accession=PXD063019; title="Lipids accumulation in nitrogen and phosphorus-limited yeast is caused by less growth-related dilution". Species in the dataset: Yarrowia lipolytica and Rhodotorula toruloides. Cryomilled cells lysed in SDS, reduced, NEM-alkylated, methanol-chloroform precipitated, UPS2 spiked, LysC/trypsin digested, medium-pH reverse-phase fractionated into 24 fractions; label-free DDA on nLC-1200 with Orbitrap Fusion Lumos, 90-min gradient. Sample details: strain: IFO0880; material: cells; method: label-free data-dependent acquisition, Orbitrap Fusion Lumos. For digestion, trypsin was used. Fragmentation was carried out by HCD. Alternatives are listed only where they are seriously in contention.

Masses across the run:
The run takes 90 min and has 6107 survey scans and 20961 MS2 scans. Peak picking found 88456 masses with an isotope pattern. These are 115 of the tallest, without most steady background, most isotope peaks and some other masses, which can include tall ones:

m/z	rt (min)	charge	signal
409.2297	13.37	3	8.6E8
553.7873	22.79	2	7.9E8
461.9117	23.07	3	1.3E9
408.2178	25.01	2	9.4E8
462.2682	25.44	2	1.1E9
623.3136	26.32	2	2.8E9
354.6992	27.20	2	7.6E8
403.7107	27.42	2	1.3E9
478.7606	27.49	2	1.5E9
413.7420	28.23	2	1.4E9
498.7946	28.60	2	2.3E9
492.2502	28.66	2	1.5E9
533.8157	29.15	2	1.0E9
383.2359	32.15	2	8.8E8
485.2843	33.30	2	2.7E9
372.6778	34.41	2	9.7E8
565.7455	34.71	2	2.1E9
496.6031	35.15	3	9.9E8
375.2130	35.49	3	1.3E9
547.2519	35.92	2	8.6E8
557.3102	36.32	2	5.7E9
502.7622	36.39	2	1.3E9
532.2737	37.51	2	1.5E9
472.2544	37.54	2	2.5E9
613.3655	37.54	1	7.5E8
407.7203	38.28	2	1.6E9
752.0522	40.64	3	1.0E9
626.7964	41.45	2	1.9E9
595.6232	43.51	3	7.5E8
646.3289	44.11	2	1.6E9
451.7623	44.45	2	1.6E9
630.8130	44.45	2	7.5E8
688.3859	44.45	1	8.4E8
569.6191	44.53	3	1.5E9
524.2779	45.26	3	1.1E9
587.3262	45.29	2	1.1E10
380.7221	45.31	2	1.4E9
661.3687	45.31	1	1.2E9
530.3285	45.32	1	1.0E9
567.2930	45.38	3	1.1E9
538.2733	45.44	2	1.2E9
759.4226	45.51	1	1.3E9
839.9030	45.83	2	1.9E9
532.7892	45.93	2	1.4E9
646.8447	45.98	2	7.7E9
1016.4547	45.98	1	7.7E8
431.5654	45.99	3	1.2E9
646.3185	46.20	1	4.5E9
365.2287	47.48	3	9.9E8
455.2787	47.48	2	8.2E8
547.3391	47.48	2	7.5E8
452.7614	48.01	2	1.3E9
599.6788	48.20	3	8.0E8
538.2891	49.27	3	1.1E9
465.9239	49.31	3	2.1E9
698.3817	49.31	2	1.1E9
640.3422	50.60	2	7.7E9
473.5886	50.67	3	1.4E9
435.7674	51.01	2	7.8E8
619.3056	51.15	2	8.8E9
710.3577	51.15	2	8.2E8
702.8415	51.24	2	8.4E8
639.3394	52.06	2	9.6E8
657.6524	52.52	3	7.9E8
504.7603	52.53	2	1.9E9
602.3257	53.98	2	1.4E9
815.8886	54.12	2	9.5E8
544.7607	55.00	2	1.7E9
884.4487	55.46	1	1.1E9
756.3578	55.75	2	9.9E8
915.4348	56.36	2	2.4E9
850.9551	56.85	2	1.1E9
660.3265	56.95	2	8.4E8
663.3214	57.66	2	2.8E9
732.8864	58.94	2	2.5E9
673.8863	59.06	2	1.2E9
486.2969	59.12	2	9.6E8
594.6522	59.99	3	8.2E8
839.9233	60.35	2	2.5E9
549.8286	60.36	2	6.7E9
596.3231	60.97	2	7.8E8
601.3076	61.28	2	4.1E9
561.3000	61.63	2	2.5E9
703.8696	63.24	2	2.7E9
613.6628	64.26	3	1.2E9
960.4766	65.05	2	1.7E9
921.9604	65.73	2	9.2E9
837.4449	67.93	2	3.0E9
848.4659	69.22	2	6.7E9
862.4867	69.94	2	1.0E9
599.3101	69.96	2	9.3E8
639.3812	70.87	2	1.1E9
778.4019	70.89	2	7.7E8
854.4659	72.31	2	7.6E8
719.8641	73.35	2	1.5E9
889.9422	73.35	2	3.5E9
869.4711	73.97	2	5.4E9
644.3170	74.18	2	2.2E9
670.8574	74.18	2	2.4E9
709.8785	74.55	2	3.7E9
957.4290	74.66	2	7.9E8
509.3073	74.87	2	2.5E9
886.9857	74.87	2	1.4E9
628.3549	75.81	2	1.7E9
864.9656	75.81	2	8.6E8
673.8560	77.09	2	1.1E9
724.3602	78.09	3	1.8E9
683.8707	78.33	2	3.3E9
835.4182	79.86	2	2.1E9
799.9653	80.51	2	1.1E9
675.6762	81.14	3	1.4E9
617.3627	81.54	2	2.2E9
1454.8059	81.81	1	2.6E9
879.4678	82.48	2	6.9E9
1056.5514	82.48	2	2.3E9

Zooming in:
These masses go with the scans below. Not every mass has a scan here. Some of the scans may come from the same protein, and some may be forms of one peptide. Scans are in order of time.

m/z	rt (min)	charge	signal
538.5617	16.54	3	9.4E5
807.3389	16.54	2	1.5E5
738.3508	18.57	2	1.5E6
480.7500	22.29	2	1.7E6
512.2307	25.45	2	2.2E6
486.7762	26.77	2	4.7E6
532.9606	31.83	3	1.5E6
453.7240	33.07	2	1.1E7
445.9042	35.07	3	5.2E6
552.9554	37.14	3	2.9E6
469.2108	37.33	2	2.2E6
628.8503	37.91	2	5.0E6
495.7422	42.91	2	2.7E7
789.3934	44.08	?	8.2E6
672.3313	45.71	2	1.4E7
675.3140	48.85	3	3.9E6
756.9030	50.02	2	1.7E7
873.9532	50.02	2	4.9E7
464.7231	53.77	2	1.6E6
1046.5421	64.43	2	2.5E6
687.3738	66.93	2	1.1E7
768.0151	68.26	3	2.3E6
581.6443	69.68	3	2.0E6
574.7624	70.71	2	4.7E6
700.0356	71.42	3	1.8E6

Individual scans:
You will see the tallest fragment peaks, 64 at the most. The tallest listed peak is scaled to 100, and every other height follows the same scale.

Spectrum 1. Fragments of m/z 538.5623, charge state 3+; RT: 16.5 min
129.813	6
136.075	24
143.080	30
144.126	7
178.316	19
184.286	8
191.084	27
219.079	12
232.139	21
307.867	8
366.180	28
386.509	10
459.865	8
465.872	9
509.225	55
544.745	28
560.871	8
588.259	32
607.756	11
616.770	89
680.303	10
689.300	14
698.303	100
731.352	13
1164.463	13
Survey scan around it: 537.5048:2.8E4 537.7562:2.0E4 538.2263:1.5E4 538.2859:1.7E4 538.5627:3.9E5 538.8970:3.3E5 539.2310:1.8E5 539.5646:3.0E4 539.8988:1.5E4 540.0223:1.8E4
Match: SMYGSAGGGN[+0.9840]GGGRGDGR
Est. probability: 0.90
Not ruled out: none
Fragment matches: 136.08: Imm-Y | 191.08: a2 | 219.08: b2 | 232.14: y2 | 366.18: y8^2 | 465.87: y16^3 | 509.23: y12^2 | 544.75: y13^2 | 588.26: y14^2 | 616.77: y15^2 | 689.30: y16-H2O^2 | 698.30: y16^2 | 731.35: y8

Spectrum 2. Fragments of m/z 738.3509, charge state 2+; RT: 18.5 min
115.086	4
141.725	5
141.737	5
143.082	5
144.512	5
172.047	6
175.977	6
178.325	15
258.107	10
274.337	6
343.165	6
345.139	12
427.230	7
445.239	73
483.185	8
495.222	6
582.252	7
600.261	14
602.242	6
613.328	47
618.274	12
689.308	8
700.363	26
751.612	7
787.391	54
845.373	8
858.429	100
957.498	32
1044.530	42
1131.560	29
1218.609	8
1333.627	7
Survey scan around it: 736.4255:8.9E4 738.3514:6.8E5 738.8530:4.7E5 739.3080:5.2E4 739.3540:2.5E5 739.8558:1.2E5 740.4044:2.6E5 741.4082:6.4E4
Match: AADSSSVASSPAPSNK
Est. probability: 0.99
Not ruled out: none
Fragment matches: 115.09: a2 | 143.08: b2 | 258.11: b3 | 345.14: b4 | 427.23: y4-H2O | 445.24: y4 | 600.26: b7-H2O | 613.33: y6 | 618.27: b7 | 689.31: b8 | 700.36: y7 | 787.39: y8 | 858.43: y9 | 957.50: y10 | 1044.53: y11 | 1131.56: y12 | 1333.63: y14

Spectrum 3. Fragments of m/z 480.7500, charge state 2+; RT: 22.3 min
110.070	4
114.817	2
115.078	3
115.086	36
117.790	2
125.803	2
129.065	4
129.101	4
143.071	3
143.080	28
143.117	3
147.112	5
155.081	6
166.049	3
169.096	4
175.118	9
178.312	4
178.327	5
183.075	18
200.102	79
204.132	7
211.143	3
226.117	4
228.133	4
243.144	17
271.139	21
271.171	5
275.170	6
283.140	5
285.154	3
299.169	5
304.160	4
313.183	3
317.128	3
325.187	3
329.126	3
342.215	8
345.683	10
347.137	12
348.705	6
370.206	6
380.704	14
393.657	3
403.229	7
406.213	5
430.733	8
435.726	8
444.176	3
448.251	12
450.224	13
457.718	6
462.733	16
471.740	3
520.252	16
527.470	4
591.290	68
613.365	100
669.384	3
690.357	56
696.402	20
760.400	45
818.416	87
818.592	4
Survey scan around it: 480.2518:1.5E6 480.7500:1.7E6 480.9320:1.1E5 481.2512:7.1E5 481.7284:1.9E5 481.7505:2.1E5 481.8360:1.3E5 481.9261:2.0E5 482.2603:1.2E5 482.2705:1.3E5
Match: AAGAVANMAGK
Est. probability: 0.99
Not ruled out: none
Fragment matches: 115.09: a2 | 129.07: internal-AG | 129.10: y1-H2O | 143.08: b2 | 147.11: y1 | 200.10: b3 | 204.13: y2 | 228.13: internal-GAV | 243.14: a4 | 271.14: b4 | 275.17: y3 | 285.15: internal-VAN | 299.17: internal-AGAV | 317.13: internal-ANM | 342.22: a5 | 345.68: y7^2 | 370.21: b5 | 406.21: y4 | 471.74: parent-H2O^2 | 520.25: y5 | 591.29: y6 | 690.36: y7 | 818.42: y9
Likely co-fragmented peptide: AQM[+15.9949]PIVER, charge 2, m/z 480.25; its peaks: 175.12: y1 | 304.16: y2 | 347.14: b3 | 403.23: y3 | 613.37: y5 | 760.40: y6

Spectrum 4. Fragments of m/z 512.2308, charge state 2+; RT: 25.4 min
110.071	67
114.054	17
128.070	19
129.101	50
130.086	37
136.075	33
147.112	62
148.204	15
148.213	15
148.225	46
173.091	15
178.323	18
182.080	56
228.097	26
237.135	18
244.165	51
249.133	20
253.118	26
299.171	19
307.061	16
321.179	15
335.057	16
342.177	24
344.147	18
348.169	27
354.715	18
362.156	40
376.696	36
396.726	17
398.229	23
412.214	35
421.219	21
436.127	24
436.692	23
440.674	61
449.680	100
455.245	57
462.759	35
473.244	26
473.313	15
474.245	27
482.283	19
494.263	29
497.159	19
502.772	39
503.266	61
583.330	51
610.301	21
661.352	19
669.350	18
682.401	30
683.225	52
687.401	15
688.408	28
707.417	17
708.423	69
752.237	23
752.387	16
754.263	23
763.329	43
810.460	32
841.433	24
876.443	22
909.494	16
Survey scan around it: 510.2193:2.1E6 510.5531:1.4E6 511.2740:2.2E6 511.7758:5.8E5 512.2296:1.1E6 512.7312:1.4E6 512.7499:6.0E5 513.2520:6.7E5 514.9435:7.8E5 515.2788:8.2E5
Match: unknown

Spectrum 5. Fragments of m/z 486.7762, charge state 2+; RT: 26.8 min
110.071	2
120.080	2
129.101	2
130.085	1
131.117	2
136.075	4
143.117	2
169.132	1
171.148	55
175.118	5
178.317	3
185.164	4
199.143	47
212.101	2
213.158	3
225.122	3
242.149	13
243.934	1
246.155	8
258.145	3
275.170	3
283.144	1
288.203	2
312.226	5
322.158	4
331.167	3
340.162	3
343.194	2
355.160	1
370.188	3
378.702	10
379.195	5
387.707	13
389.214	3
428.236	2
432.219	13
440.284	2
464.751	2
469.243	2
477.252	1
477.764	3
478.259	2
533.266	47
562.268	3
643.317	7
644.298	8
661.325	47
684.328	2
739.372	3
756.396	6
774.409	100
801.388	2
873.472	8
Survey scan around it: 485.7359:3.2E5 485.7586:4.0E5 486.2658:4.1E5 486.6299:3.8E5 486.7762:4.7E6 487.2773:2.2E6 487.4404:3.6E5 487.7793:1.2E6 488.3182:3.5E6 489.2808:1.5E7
Match: VVLQTGEAR
Est. probability: 0.99
Not ruled out: none
Fragment matches: 171.15: a2 | 175.12: y1 | 185.16: internal-VL-CO | 199.14: b2 | 213.16: internal-VL | 242.15: internal-LQ | 246.16: y2 | 312.23: b3 | 322.16: y6-H2O^2 | 331.17: y6^2 | 343.19: internal-LQT | 378.70: y7-H2O^2 | 379.20: y7-NH3^2 | 387.71: y7^2 | 428.24: y8-H2O^2 | 432.22: y4 | 440.28: b4 | 477.76: parent-H2O^2 | 478.26: parent-NH3^2 | 533.27: y5 | 643.32: y6-H2O | 644.30: y6-NH3 | 661.33: y6 | 756.40: y7-H2O | 774.41: y7 | 873.47: y8

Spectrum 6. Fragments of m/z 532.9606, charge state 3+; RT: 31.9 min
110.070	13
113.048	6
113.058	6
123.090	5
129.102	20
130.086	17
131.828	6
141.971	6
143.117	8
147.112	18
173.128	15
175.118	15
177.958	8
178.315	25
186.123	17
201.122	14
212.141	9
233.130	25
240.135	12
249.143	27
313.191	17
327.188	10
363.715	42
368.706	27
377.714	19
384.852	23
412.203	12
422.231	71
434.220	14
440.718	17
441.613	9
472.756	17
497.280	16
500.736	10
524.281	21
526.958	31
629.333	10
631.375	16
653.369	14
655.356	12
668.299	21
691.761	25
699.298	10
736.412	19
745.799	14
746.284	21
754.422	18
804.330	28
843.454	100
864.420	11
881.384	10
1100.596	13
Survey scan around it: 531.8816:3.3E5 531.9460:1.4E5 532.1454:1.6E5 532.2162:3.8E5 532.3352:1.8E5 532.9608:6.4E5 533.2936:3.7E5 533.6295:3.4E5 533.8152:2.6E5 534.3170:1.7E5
Match: RKPDGVTPN[+0.9840]GLNVTK
Est. probability: 0.80
Not ruled out: none
Fragment matches: 129.10: y1-H2O | 130.09: y1-NH3 | 147.11: y1 | 173.13: internal-VT-CO | 201.12: internal-VT | 249.14: b4^2 | 327.19: b6^2 | 368.71: b7-H2O^2 | 377.71: b7^2 | 422.23: y8^2 | 472.76: y9^2 | 497.28: b4 | 526.96: parent-H2O^3 | 631.38: y6 | 653.37: b6 | 736.41: b7-H2O | 754.42: b7 | 843.45: y8 | 1100.60: y11

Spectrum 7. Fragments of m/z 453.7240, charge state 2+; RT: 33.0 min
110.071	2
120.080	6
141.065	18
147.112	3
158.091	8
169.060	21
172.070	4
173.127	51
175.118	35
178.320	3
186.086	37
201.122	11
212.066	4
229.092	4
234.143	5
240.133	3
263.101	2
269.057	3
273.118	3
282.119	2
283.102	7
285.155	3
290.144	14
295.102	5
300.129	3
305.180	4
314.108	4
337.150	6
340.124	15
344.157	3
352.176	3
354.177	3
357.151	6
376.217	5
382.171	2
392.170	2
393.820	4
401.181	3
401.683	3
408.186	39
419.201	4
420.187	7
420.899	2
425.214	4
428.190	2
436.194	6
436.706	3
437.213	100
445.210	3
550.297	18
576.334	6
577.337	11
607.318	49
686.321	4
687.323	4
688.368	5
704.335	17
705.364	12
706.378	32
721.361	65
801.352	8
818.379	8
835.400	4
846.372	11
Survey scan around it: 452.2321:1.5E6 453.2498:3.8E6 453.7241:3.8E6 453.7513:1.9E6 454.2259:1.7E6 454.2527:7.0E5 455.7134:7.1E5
Match: ANNGIFDR
Est. probability: 0.99
Not ruled out: none
Fragment matches: 120.08: Imm-F | 158.09: a2 | 169.06: b2-NH3 | 172.07: internal-NG | 175.12: y1 | 186.09: b2 | 229.09: internal-NN | 263.10: internal-FD | 273.12: y2-NH3 | 282.12: b3-H2O | 283.10: b3-NH3 | 285.16: internal-NGI | 290.14: y2 | 300.13: b3 | 340.12: b4-NH3 | 352.18: y6-H2O^2 | 357.15: b4 | 419.20: y3-H2O | 420.19: y3-NH3 | 437.21: y3 | 445.21: parent-NH3^2 | 550.30: y4 | 607.32: y5 | 704.34: y6-NH3 | 721.36: y6 | 818.38: y7-NH3 | 835.40: y7

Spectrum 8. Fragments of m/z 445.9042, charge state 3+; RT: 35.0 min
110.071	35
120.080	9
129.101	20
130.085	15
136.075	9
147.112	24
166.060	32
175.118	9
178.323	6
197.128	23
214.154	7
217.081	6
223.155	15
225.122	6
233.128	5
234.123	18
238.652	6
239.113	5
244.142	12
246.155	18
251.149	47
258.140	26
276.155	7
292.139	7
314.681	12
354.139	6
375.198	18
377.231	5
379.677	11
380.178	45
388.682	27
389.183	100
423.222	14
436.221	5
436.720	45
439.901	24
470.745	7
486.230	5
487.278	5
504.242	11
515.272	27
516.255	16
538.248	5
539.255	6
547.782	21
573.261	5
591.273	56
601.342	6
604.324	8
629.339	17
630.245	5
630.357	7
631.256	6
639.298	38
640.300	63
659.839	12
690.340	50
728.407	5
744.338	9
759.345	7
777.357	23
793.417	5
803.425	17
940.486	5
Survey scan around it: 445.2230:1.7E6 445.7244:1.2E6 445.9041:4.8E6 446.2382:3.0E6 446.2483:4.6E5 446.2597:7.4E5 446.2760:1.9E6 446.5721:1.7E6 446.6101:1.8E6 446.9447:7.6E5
Match: QLGPHIVSEEAR
Est. probability: 0.99
Not ruled out: none
Fragment matches: 110.07: Imm-H | 175.12: y1 | 214.15: a2 | 225.12: b2-NH3 | 246.16: y2 | 258.14: b5-H2O^2 | 292.14: internal-GPH | 314.68: b6-H2O^2 | 375.20: y3 | 439.90: parent-H2O^3 | 470.75: y8^2 | 486.23: y4-H2O | 504.24: y4 | 515.27: b5-H2O | 516.26: b5-NH3 | 547.78: y10^2 | 573.26: y5-H2O | 591.27: y5 | 604.32: y11^2 | 629.34: b6-NH3 | 690.34: y6 | 728.41: b7-NH3 | 803.43: y7 | 940.49: y8

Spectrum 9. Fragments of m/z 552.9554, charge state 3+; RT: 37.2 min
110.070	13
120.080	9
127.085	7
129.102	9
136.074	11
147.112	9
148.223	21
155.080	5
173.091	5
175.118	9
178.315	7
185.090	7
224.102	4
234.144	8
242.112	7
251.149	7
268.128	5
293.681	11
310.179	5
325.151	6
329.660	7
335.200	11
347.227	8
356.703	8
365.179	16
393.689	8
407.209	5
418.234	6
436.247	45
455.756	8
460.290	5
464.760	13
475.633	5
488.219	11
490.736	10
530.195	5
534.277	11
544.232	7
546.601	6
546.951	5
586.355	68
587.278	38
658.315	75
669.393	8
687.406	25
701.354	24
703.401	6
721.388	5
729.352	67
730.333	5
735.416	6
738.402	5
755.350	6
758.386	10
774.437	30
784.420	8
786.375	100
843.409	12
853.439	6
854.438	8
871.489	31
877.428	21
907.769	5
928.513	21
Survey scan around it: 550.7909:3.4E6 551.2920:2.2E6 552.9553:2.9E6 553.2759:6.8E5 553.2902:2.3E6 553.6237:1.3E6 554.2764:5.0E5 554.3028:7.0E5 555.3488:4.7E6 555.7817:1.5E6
Match: RSLDDAAGPSTPAALSK
Est. probability: 0.99
Not ruled out: none
Fragment matches: 127.09: internal-GP-CO | 129.10: y1-H2O | 147.11: y1 | 155.08: internal-GP | 185.09: internal-PS | 224.10: internal-GPS-H2O | 234.14: y2 | 242.11: internal-GPS | 293.68: y6^2 | 329.66: b6^2 | 335.20: y7-H2O^2 | 347.23: y3 | 365.18: b7^2 | 393.69: b8^2 | 436.25: y9^2 | 455.76: y10-H2O^2 | 464.76: y10^2 | 546.95: parent-H2O^3 | 586.36: y6 | 587.28: b5 | 658.32: b6 | 669.39: y7-H2O | 687.41: y7 | 701.35: a7 | 729.35: b7 | 774.44: y8 | 786.38: b8 | 871.49: y9 | 928.51: y10

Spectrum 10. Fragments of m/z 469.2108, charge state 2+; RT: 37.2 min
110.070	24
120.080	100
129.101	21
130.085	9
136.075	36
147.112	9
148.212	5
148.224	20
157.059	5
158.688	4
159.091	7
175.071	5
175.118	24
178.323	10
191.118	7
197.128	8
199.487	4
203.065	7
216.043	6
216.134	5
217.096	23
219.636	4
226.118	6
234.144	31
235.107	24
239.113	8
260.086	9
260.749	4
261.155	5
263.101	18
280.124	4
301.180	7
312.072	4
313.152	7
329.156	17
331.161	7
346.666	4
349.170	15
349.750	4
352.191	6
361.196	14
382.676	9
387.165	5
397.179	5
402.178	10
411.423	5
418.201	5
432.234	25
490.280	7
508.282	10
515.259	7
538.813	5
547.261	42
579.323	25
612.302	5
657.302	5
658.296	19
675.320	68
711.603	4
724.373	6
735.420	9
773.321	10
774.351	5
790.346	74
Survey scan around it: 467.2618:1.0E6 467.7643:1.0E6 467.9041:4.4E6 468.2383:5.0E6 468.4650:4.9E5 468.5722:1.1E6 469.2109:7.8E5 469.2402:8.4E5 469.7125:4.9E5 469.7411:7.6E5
Match: FDQDAWR
Est. probability: 0.99
Not ruled out: none
Fragment matches: 120.08: Imm-F | 159.09: Imm-W | 175.12: y1 | 235.11: a2 | 263.10: b2 | 329.16: y5-H2O^2 | 361.20: y2 | 387.17: y6-NH3^2 | 432.23: y3 | 547.26: y4 | 657.30: y5-H2O | 658.30: y5-NH3 | 675.32: y5 | 773.32: y6-NH3 | 790.35: y6

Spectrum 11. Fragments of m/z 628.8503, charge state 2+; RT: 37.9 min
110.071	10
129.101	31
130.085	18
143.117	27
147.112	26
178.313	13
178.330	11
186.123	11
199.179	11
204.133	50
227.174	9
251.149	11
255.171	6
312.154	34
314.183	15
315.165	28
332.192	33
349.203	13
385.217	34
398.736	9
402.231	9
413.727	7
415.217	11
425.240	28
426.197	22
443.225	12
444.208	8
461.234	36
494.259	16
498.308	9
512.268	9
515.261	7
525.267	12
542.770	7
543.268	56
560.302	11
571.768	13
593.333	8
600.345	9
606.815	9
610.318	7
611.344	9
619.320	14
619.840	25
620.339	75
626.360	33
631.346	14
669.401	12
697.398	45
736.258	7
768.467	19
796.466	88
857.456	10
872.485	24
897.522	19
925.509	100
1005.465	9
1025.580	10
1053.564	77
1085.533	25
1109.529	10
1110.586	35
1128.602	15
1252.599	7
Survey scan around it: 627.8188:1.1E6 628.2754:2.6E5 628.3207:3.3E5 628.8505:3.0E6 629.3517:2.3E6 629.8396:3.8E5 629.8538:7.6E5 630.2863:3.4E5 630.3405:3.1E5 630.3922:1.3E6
Match: RIDIQAVEQGK
Est. probability: 0.99
Not ruled out: none
Fragment matches: 129.10: y1-H2O | 130.09: y1-NH3 | 147.11: y1 | 186.12: y2-H2O | 204.13: y2 | 314.18: y3-H2O | 315.17: y3-NH3 | 332.19: y3 | 349.20: b6^2 | 385.22: b3 | 398.74: b7^2 | 443.23: y4-H2O | 444.21: y4-NH3 | 461.23: y4 | 494.26: y9^2 | 498.31: b4 | 560.30: y5 | 619.84: parent-H2O^2 | 620.34: parent-NH3^2 | 626.36: b5 | 669.40: a6 | 697.40: b6 | 768.47: a7 | 796.47: b7 | 872.49: y8 | 925.51: b8 | 1053.56: b9 | 1110.59: b10

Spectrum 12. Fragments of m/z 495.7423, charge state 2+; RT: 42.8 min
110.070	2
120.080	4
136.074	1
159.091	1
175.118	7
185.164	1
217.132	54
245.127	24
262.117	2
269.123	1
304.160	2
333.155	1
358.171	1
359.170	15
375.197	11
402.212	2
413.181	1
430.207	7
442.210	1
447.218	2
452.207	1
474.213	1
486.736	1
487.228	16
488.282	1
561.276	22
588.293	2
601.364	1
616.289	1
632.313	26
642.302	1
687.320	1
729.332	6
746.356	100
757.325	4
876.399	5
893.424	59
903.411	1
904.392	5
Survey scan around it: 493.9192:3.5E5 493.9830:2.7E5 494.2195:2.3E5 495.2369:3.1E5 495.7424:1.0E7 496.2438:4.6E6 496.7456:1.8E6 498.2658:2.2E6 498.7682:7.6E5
Match: no peptide assigned

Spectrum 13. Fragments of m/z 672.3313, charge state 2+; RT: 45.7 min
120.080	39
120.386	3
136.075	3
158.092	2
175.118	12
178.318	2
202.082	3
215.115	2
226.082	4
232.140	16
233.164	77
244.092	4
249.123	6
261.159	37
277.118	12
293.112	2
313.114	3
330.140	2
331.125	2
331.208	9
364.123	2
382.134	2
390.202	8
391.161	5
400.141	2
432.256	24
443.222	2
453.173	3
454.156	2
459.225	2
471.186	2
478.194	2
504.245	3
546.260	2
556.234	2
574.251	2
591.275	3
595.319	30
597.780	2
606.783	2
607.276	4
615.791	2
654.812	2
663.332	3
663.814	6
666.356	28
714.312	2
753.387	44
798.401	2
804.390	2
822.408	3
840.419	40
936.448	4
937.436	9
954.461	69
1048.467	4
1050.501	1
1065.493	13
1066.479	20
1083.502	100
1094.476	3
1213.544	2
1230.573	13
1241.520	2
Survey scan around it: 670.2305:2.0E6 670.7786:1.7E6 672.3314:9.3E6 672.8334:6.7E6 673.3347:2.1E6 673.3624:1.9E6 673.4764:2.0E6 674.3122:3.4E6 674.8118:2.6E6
Match: LFENSSAYTVGR
Est. probability: 0.99
Not ruled out: none
Fragment matches: 120.08: Imm-F | 136.08: Imm-Y | 158.09: y1-NH3 | 175.12: y1 | 202.08: internal-NS | 215.12: y2-NH3 | 226.08: internal-EN-H2O | 232.14: y2 | 233.16: a2 | 244.09: internal-EN | 249.12: internal-FE-CO | 261.16: b2 | 277.12: internal-FE | 313.11: internal-ENS-H2O | 331.13: internal-ENS | 331.21: y3 | 390.20: b3 | 391.16: internal-FEN | 432.26: y4 | 478.19: internal-FENS | 504.25: b4 | 574.25: b5-NH3 | 591.28: b5 | 595.32: y5 | 606.78: y11-H2O^2 | 607.28: y11-NH3^2 | 615.79: y11^2 | 663.33: parent-H2O^2 | 663.81: parent-NH3^2 | 666.36: y6 | 753.39: y7 | 822.41: y8-H2O | 840.42: y8 | 936.45: y9-H2O | 937.44: y9-NH3 | 954.46: y9 | 1065.49: y10-H2O | 1066.48: y10-NH3 | 1083.50: y10 | 1213.54: y11-NH3 | 1230.57: y11

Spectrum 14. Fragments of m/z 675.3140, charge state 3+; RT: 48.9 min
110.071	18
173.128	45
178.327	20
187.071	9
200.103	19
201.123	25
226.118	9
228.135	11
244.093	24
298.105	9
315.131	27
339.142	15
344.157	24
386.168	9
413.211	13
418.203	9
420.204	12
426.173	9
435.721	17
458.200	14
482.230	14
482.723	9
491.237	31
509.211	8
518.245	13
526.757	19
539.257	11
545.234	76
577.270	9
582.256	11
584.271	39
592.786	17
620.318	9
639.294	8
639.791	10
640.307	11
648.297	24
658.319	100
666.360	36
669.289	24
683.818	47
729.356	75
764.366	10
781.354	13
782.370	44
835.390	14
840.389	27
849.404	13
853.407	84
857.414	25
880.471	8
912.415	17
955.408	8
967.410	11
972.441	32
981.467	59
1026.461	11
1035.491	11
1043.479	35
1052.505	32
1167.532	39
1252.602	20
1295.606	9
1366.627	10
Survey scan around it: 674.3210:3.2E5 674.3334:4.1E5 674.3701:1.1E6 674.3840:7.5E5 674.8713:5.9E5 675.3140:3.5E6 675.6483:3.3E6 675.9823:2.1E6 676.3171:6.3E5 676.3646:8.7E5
Match: SLSEHDLAQADQALSNHST
Est. probability: 0.99
Not ruled out: none
Fragment matches: 110.07: Imm-H | 173.13: a2 | 187.07: internal-AD | 200.10: internal-AQ | 201.12: b2 | 244.09: internal-DQ | 315.13: internal-QAD | 339.14: internal-SNH | 344.16: y3 | 386.17: internal-AQAD | 418.20: b8-H2O^2 | 420.20: y8-H2O^2 | 426.17: internal-SNHS | 458.20: y4 | 482.23: b9-H2O^2 | 482.72: b9-NH3^2 | 491.24: b9^2 | 518.25: b10-NH3^2 | 526.76: b10^2 | 545.23: y5 | 577.27: y11-H2O^2 | 584.27: b11^2 | 639.29: b12-H2O^2 | 639.79: b12-NH3^2 | 640.31: y6-H2O | 648.30: b12^2 | 658.32: y6 | 669.29: b6 | 683.82: b13^2 | 729.36: y7 | 764.37: b7-H2O | 782.37: b7 | 835.39: b8-H2O | 840.39: y8-NH3 | 853.41: b8 | 857.41: y8 | 912.42: y17^2 | 955.41: y9-NH3 | 972.44: y9 | 981.47: b9 | 1026.46: y10-NH3 | 1043.48: y10 | 1052.51: b10 | 1167.53: b11 | 1366.63: b13

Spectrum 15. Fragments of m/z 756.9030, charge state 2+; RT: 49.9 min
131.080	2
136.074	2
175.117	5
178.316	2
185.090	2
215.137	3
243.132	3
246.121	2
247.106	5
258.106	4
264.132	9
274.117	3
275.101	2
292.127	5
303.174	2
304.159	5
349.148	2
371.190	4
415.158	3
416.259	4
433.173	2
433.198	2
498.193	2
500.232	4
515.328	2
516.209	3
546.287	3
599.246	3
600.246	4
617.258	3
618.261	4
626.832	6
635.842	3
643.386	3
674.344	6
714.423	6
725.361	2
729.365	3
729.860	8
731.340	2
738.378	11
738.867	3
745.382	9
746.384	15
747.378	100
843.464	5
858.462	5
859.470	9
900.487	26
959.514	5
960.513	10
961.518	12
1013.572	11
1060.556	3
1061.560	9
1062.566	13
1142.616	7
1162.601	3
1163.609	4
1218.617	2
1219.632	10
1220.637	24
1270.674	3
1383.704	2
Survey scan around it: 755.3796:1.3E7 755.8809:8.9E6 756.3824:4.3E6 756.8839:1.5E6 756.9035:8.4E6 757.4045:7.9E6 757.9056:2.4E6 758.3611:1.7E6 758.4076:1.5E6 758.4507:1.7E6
Match: LEQELGEAQVLQR
Est. probability: 0.99
Not ruled out: none
Fragment matches: 175.12: y1 | 215.14: a2 | 243.13: b2 | 258.11: internal-GEA | 303.17: y2 | 371.19: b3 | 416.26: y3 | 500.23: b4 | 515.33: y4 | 626.83: y11-H2O^2 | 635.84: y11^2 | 643.39: y5 | 714.42: y6 | 843.46: y7 | 900.49: y8 | 1013.57: y9 | 1142.62: y10 | 1270.67: y11
Likely co-fragmented peptide: QYGTTTLAQIEER, charge 2, m/z 755.38; its peaks: 292.13: b2 | 304.16: y2 | 349.15: b3 | 546.29: y4 | 674.34: y5 | 745.38: y6 | 858.46: y7 | 959.51: y8 | 1060.56: y9

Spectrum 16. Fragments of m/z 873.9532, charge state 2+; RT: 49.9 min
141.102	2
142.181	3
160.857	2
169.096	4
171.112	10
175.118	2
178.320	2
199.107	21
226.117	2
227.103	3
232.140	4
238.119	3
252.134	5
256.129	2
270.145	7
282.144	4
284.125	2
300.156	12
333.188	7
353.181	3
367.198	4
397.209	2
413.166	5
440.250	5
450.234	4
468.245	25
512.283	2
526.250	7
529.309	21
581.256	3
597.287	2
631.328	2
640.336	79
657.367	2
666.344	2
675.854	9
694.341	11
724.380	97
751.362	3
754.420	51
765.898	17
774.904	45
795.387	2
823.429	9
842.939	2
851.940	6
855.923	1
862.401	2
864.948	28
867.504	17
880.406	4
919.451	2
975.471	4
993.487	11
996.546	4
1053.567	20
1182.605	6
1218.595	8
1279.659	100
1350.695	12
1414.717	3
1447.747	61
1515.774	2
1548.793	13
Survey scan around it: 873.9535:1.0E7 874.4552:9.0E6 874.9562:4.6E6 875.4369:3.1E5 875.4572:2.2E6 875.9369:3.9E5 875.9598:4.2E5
Match: TPTPAPEGELPQPVTGR
Est. probability: 0.99
Not ruled out: none
Fragment matches: 141.10: internal-PA-CO | 169.10: internal-PA | 171.11: a2 | 175.12: y1 | 199.11: b2 | 226.12: internal-PQ | 227.10: internal-PE | 232.14: y2 | 252.13: internal-TPA-H2O | 270.15: internal-TPA | 282.14: b3-H2O | 284.13: internal-PEG | 300.16: b3 | 333.19: y3 | 367.20: internal-PTPA | 397.21: b4 | 413.17: internal-PEGE | 440.25: a5 | 450.23: b5-H2O | 468.25: b5 | 512.28: y5-NH3 | 526.25: internal-PEGEL | 529.31: y5 | 581.26: internal-PAPEGE | 631.33: y12-H2O^2 | 640.34: y12^2 | 657.37: y6 | 666.34: a7 | 675.85: y13^2 | 694.34: b7 | 724.38: y14^2 | 751.36: b8 | 754.42: y7 | 765.90: y15-H2O^2 | 774.90: y15^2 | 823.43: y16^2 | 862.40: b9-H2O | 864.95: parent-H2O^2 | 867.50: y8 | 880.41: b9 | 975.47: b10-H2O | 993.49: b10 | 996.55: y9 | 1053.57: y10 | 1182.61: y11 | 1218.60: b12 | 1279.66: y12 | 1350.70: y13 | 1414.72: b14 | 1447.75: y14 | 1515.77: b15 | 1548.79: y15

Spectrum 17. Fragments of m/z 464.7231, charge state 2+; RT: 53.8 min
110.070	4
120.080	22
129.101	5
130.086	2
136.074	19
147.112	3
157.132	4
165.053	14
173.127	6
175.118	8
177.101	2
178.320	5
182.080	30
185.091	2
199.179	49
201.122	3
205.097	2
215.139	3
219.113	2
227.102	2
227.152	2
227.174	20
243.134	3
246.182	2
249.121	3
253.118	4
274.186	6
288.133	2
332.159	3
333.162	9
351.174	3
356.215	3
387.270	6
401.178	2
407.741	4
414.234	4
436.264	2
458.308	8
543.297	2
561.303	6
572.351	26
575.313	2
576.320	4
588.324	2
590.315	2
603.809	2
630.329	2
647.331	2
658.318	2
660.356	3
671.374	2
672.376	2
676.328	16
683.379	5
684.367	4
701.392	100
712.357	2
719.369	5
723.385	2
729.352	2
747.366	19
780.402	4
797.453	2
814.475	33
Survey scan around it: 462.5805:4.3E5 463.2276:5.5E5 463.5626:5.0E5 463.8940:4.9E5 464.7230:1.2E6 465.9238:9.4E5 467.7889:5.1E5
Match: KGDLFDAY
Est. probability: 0.95
Not ruled out: none
Fragment matches: 120.08: Imm-F | 136.07: Imm-Y | 182.08: y1 | 253.12: y2 | 414.23: b4 | 543.30: b5-H2O | 561.30: b5 | 658.32: b6-H2O | 676.33: b6 | 719.37: a7 | 729.35: b7-H2O | 747.37: b7

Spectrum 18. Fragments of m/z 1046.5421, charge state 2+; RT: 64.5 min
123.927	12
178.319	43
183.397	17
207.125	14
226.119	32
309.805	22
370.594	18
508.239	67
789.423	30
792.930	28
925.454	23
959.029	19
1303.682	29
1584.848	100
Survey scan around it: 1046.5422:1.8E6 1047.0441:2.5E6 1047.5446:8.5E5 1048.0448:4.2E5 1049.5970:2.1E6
Match: AQSPSSGPGRPPALPLAPQTY
Est. probability: 0.60
Not ruled out: none
Fragment matches: 226.12: internal-PQ | 508.24: y4 | 789.42: y7 | 792.93: b17^2 | 925.45: b10 | 1303.68: b14 | 1584.85: b17

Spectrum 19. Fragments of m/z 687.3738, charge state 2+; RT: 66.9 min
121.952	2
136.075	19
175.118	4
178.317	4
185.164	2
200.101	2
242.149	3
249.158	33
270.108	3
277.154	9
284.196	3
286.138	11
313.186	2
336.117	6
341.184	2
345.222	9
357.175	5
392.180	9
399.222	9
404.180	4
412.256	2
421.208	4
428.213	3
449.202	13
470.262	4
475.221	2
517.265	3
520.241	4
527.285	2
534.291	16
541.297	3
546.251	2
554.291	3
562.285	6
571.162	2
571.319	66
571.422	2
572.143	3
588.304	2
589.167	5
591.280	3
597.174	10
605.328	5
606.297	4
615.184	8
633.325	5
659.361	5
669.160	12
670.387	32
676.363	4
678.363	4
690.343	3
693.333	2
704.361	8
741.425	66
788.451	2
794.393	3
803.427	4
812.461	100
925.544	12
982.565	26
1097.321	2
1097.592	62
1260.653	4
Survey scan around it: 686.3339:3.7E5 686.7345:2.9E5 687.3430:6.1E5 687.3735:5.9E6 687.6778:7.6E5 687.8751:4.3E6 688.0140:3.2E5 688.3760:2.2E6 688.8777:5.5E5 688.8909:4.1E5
Match: LYDGLAAVPEGLR
Est. probability: 0.99
Not ruled out: none
Fragment matches: 136.08: Imm-Y | 175.12: y1 | 242.15: internal-GLA | 249.16: a2 | 277.15: b2 | 286.14: internal-DGL | 313.19: internal-GLAA | 336.12: internal-YDG | 345.22: y3 | 357.18: internal-DGLA | 392.18: b3 | 421.21: a4 | 449.20: b4 | 534.29: a5 | 554.29: y5-NH3 | 562.29: b5 | 571.32: y5 | 605.33: a6 | 633.33: b6 | 670.39: y6 | 676.36: a7 | 678.36: parent-H2O^2 | 704.36: b7 | 741.43: y7 | 803.43: b8 | 812.46: y8 | 925.54: y9 | 982.57: y10 | 1097.59: y11 | 1260.65: y12

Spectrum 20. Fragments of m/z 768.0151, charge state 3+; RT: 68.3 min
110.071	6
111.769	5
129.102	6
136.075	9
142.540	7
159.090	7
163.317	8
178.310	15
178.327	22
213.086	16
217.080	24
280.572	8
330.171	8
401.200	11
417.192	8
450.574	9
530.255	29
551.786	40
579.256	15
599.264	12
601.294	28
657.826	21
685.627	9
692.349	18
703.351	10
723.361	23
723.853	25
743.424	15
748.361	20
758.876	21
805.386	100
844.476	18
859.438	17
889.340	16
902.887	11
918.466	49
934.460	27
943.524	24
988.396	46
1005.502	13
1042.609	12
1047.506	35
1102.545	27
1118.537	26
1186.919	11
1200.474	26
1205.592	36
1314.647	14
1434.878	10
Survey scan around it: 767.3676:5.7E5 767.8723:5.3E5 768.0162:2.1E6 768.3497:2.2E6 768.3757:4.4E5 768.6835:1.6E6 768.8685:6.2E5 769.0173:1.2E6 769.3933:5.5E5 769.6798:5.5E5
Match: YN[+0.9840]GEHGTEVPDPAELLSTEDK
Est. probability: 0.85
Not ruled out: none
Fragment matches: 110.07: Imm-H | 129.10: y1-H2O | 136.08: Imm-Y | 551.79: y10^2 | 579.26: y5 | 657.83: y12^2 | 692.35: y6 | 889.34: b8 | 934.46: y8 | 988.40: b9 | 1005.50: y9 | 1102.55: y10 | 1200.47: b11 | 1314.65: y12

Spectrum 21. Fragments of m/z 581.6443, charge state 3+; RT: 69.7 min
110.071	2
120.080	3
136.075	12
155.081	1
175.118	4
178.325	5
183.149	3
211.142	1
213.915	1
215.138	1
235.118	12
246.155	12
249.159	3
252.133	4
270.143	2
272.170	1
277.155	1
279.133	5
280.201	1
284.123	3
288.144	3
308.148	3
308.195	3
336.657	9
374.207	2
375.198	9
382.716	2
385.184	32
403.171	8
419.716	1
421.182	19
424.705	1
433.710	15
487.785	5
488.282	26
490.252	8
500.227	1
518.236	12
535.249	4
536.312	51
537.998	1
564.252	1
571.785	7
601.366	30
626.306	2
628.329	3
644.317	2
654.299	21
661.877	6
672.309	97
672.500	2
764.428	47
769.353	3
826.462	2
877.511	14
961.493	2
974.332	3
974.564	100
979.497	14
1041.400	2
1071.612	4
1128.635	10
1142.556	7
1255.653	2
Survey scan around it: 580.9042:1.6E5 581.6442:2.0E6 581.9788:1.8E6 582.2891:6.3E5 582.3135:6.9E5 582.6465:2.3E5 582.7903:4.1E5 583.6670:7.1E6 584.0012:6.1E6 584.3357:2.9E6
Match: HPADPPGPPLYILEAR
Est. probability: 0.99
Not ruled out: none
Fragment matches: 110.07: Imm-H | 136.08: Imm-Y | 155.08: internal-PG | 175.12: y1 | 183.15: internal-PL-CO | 211.14: internal-PL | 235.12: b2 | 246.16: y2 | 249.16: internal-LY-CO | 252.13: internal-PPG | 277.16: internal-LY | 284.12: internal-PAD | 288.14: b3-H2O | 308.15: b6^2 | 308.20: internal-PPL | 336.66: b7^2 | 374.21: y6-NH3^2 | 375.20: y3 | 382.72: y6^2 | 385.18: b8^2 | 403.17: b4-H2O | 421.18: b4 | 424.71: b9-H2O^2 | 433.71: b9^2 | 487.79: y8^2 | 488.28: y4 | 490.25: b10^2 | 500.23: b5-H2O | 518.24: b5 | 535.25: internal-PADPPG | 536.31: y9^2 | 571.79: b11^2 | 601.37: y5 | 628.33: b12^2 | 644.32: a7 | 654.30: b7-H2O | 661.88: y12^2 | 672.31: b7 | 764.43: y6 | 769.35: b8 | 877.51: y7 | 961.49: b10-H2O | 974.56: y8 | 979.50: b10 | 1071.61: y9 | 1128.64: y10 | 1142.56: b11 | 1255.65: b12

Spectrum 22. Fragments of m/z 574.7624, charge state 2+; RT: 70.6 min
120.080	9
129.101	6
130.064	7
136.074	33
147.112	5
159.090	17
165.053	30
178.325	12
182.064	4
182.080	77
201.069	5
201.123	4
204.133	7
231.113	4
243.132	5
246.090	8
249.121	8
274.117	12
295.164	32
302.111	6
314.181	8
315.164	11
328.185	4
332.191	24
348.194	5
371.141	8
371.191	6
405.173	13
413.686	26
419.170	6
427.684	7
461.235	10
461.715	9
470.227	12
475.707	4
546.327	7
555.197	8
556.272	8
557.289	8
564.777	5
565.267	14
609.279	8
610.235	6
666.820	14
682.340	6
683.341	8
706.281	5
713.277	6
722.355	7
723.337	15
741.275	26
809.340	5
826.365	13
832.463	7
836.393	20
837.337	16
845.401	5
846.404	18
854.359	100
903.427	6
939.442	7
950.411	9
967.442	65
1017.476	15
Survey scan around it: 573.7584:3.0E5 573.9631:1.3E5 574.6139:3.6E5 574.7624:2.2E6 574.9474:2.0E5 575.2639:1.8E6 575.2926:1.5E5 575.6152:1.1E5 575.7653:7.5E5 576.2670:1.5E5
Match: MNGDHWLLY
Est. probability: 0.99
Not ruled out: none
Fragment matches: 136.07: Imm-Y | 159.09: Imm-W | 182.08: y1 | 246.09: b2 | 295.16: y2 | 371.14: b6^2 | 419.17: b7-NH3^2 | 427.68: b7^2 | 475.71: b8-NH3^2 | 555.20: b5 | 713.28: a6 | 741.28: b6 | 826.37: a7 | 837.34: b7-NH3 | 846.40: y6 | 854.36: b7 | 903.43: y7 | 939.44: a8 | 950.41: b8-NH3 | 967.44: b8 | 1017.48: y8

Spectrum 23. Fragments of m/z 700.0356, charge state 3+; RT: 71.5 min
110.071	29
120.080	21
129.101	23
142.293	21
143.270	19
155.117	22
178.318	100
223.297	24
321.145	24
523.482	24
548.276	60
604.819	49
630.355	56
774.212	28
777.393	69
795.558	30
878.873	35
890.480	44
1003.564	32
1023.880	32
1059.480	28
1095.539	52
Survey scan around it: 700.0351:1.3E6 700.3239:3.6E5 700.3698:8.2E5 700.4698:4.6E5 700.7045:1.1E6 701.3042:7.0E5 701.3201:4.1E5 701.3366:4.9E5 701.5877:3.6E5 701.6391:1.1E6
Match: APSRPDQTLEILM[+15.9949]TGLSPR
Est. probability: 0.60
Not ruled out: none
Fragment matches: 548.28: b10^2 | 604.82: b11^2 | 630.36: y6 | 777.39: y7 | 890.48: y8 | 1003.56: y9 | 1095.54: b10

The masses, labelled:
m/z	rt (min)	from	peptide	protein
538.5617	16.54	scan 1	SMYGSAGGGN[+0.9840]GGGRGDGR	BY PROTMAP: gi|472587258|gb|EMS24757.1| protein AIR1/2 [Rhodosporidium toruloides NP11] gi|647401185|emb|CDR47257.1| RHTO0S14e01156g1_1 [Rhodosporidium toruloides] (A0A0K3C9E8)
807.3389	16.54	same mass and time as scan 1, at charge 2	SMYGSAGGGN[+0.9840]GGGRGDGR	BY PROTMAP: gi|472587258|gb|EMS24757.1| protein AIR1/2 [Rhodosporidium toruloides NP11] gi|647401185|emb|CDR47257.1| RHTO0S14e01156g1_1 [Rhodosporidium toruloides] (A0A0K3C9E8)
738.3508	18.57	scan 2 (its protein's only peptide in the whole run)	AADSSSVASSPAPSNK	Ubinuclein middle domain-containing protein (A0A0K3C7K4) (rests on one peptide)
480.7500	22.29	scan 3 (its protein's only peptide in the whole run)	AAGAVANMAGK	Senescence-associated protein-domain containing protein (A0A2T0A3J0) (rests on one peptide)
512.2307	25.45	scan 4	no label	-
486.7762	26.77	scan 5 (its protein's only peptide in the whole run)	VVLQTGEAR	Uncharacterized protein (A0A2T0AHW0) (rests on one peptide)
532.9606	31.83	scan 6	RKPDGVTPN[+0.9840]GLNVTK (uncertain)	Glycogen [starch] synthase (A0A2T0A2L6), if the peptide is right
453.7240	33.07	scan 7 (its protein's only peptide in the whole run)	ANNGIFDR	BY PROTMAP: gi|647398784|emb|CDR43018.1| RHTO0S07e06656g1_1 [Rhodosporidium toruloides] (A0A0K3CHK0) (rests on one peptide)
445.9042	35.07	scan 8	QLGPHIVSEEAR	FGENESH: predicted gene_8.76 protein (A0A0K3CIQ4)
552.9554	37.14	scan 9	RSLDDAAGPSTPAALSK	BY PROTMAP: gi|472587258|gb|EMS24757.1| protein AIR1/2 [Rhodosporidium toruloides NP11] gi|647401185|emb|CDR47257.1| RHTO0S14e01156g1_1 [Rhodosporidium toruloides] (A0A0K3C9E8)
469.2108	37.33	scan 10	FDQDAWR	Structural maintenance of chromosomes protein 5 (A0A0K3CDW1)
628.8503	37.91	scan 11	RIDIQAVEQGK	Structural maintenance of chromosomes protein 5 (A0A0K3CDW1)
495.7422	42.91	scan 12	no label	-
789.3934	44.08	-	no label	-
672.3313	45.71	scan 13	LFENSSAYTVGR	Adenosylmethionine decarboxylase (A0A2S9ZXG7)
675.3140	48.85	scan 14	SLSEHDLAQADQALSNHST	Glycogen [starch] synthase (A0A2T0A2L6)
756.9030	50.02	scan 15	LEQELGEAQVLQR	Structural maintenance of chromosomes protein 5 (A0A0K3CDW1)
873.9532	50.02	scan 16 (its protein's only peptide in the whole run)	TPTPAPEGELPQPVTGR	GDT1 family protein (A0A2T0ADY9) (rests on one peptide)
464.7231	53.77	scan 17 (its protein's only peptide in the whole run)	KGDLFDAY	BY PROTMAP: gi|472586535|gb|EMS24054.1| PWWP domain contaning protein [Rhodosporidium toruloides NP11] gi|647397938|emb|CDR41385.1| RHTO0S06e01376g1_1 [Rhodosporidium toruloides] (A0A0K3C8S0) (rests on one peptide)
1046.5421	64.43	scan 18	AQSPSSGPGRPPALPLAPQTY (uncertain)	FGENESH: predicted gene_8.76 protein (A0A0K3CIQ4), if the peptide is right
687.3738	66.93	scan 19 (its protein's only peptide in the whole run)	LYDGLAAVPEGLR	Zinc-binding alcohol dehydrogenase (A0A511KPQ7) (rests on one peptide)
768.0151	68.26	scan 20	YN[+0.9840]GEHGTEVPDPAELLSTEDK	Glycogen [starch] synthase (A0A2T0A2L6)
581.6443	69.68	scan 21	HPADPPGPPLYILEAR	FGENESH: predicted gene_8.76 protein (A0A0K3CIQ4)
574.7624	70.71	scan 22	MNGDHWLLY	Adenosylmethionine decarboxylase (A0A2S9ZXG7)
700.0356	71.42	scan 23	APSRPDQTLEILM[+15.9949]TGLSPR (uncertain)	Adenosylmethionine decarboxylase (A0A2S9ZXG7), if the peptide is right

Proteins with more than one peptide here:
- Scans 1 and 9: 2 peptides of BY PROTMAP: gi|472587258|gb|EMS24757.1| protein AIR1/2 [Rhodosporidium toruloides NP11] gi|647401185|emb|CDR47257.1| RHTO0S14e01156g1_1 [Rhodosporidium toruloides] (FGENESH: predicted gene_2.548, A0A0K3C9E8). These scans cover residues 73-89 and 562-579 of its 625 residues.
- Scans 8 and 21: 2 peptides of FGENESH: predicted gene_8.76 protein (FGENESH: predicted gene_8.76, A0A0K3CIQ4). These scans cover residues 282-297 and 642-653 of its 983 residues. Scan 18 may belong here too.
- Scans 10, 11 and 15: 3 peptides of Structural maintenance of chromosomes protein 5 (FGENESH: predicted gene_5.146, A0A0K3CDW1). These scans cover residues 319-331, 522-528 and 679-689 of its 1185 residues.
- Scans 13 and 22: 2 peptides of Adenosylmethionine decarboxylase (AAT19DRAFT_11217, A0A2S9ZXG7). These scans cover residues 179-199 of its 497 residues. Scan 23 may belong here too.
- Scans 14 and 20: 2 peptides of Glycogen [starch] synthase (AAT19DRAFT_9596, A0A2T0A2L6). These scans cover residues 410-430 and 736-754 of its 755 residues. Scan 6 may belong here too.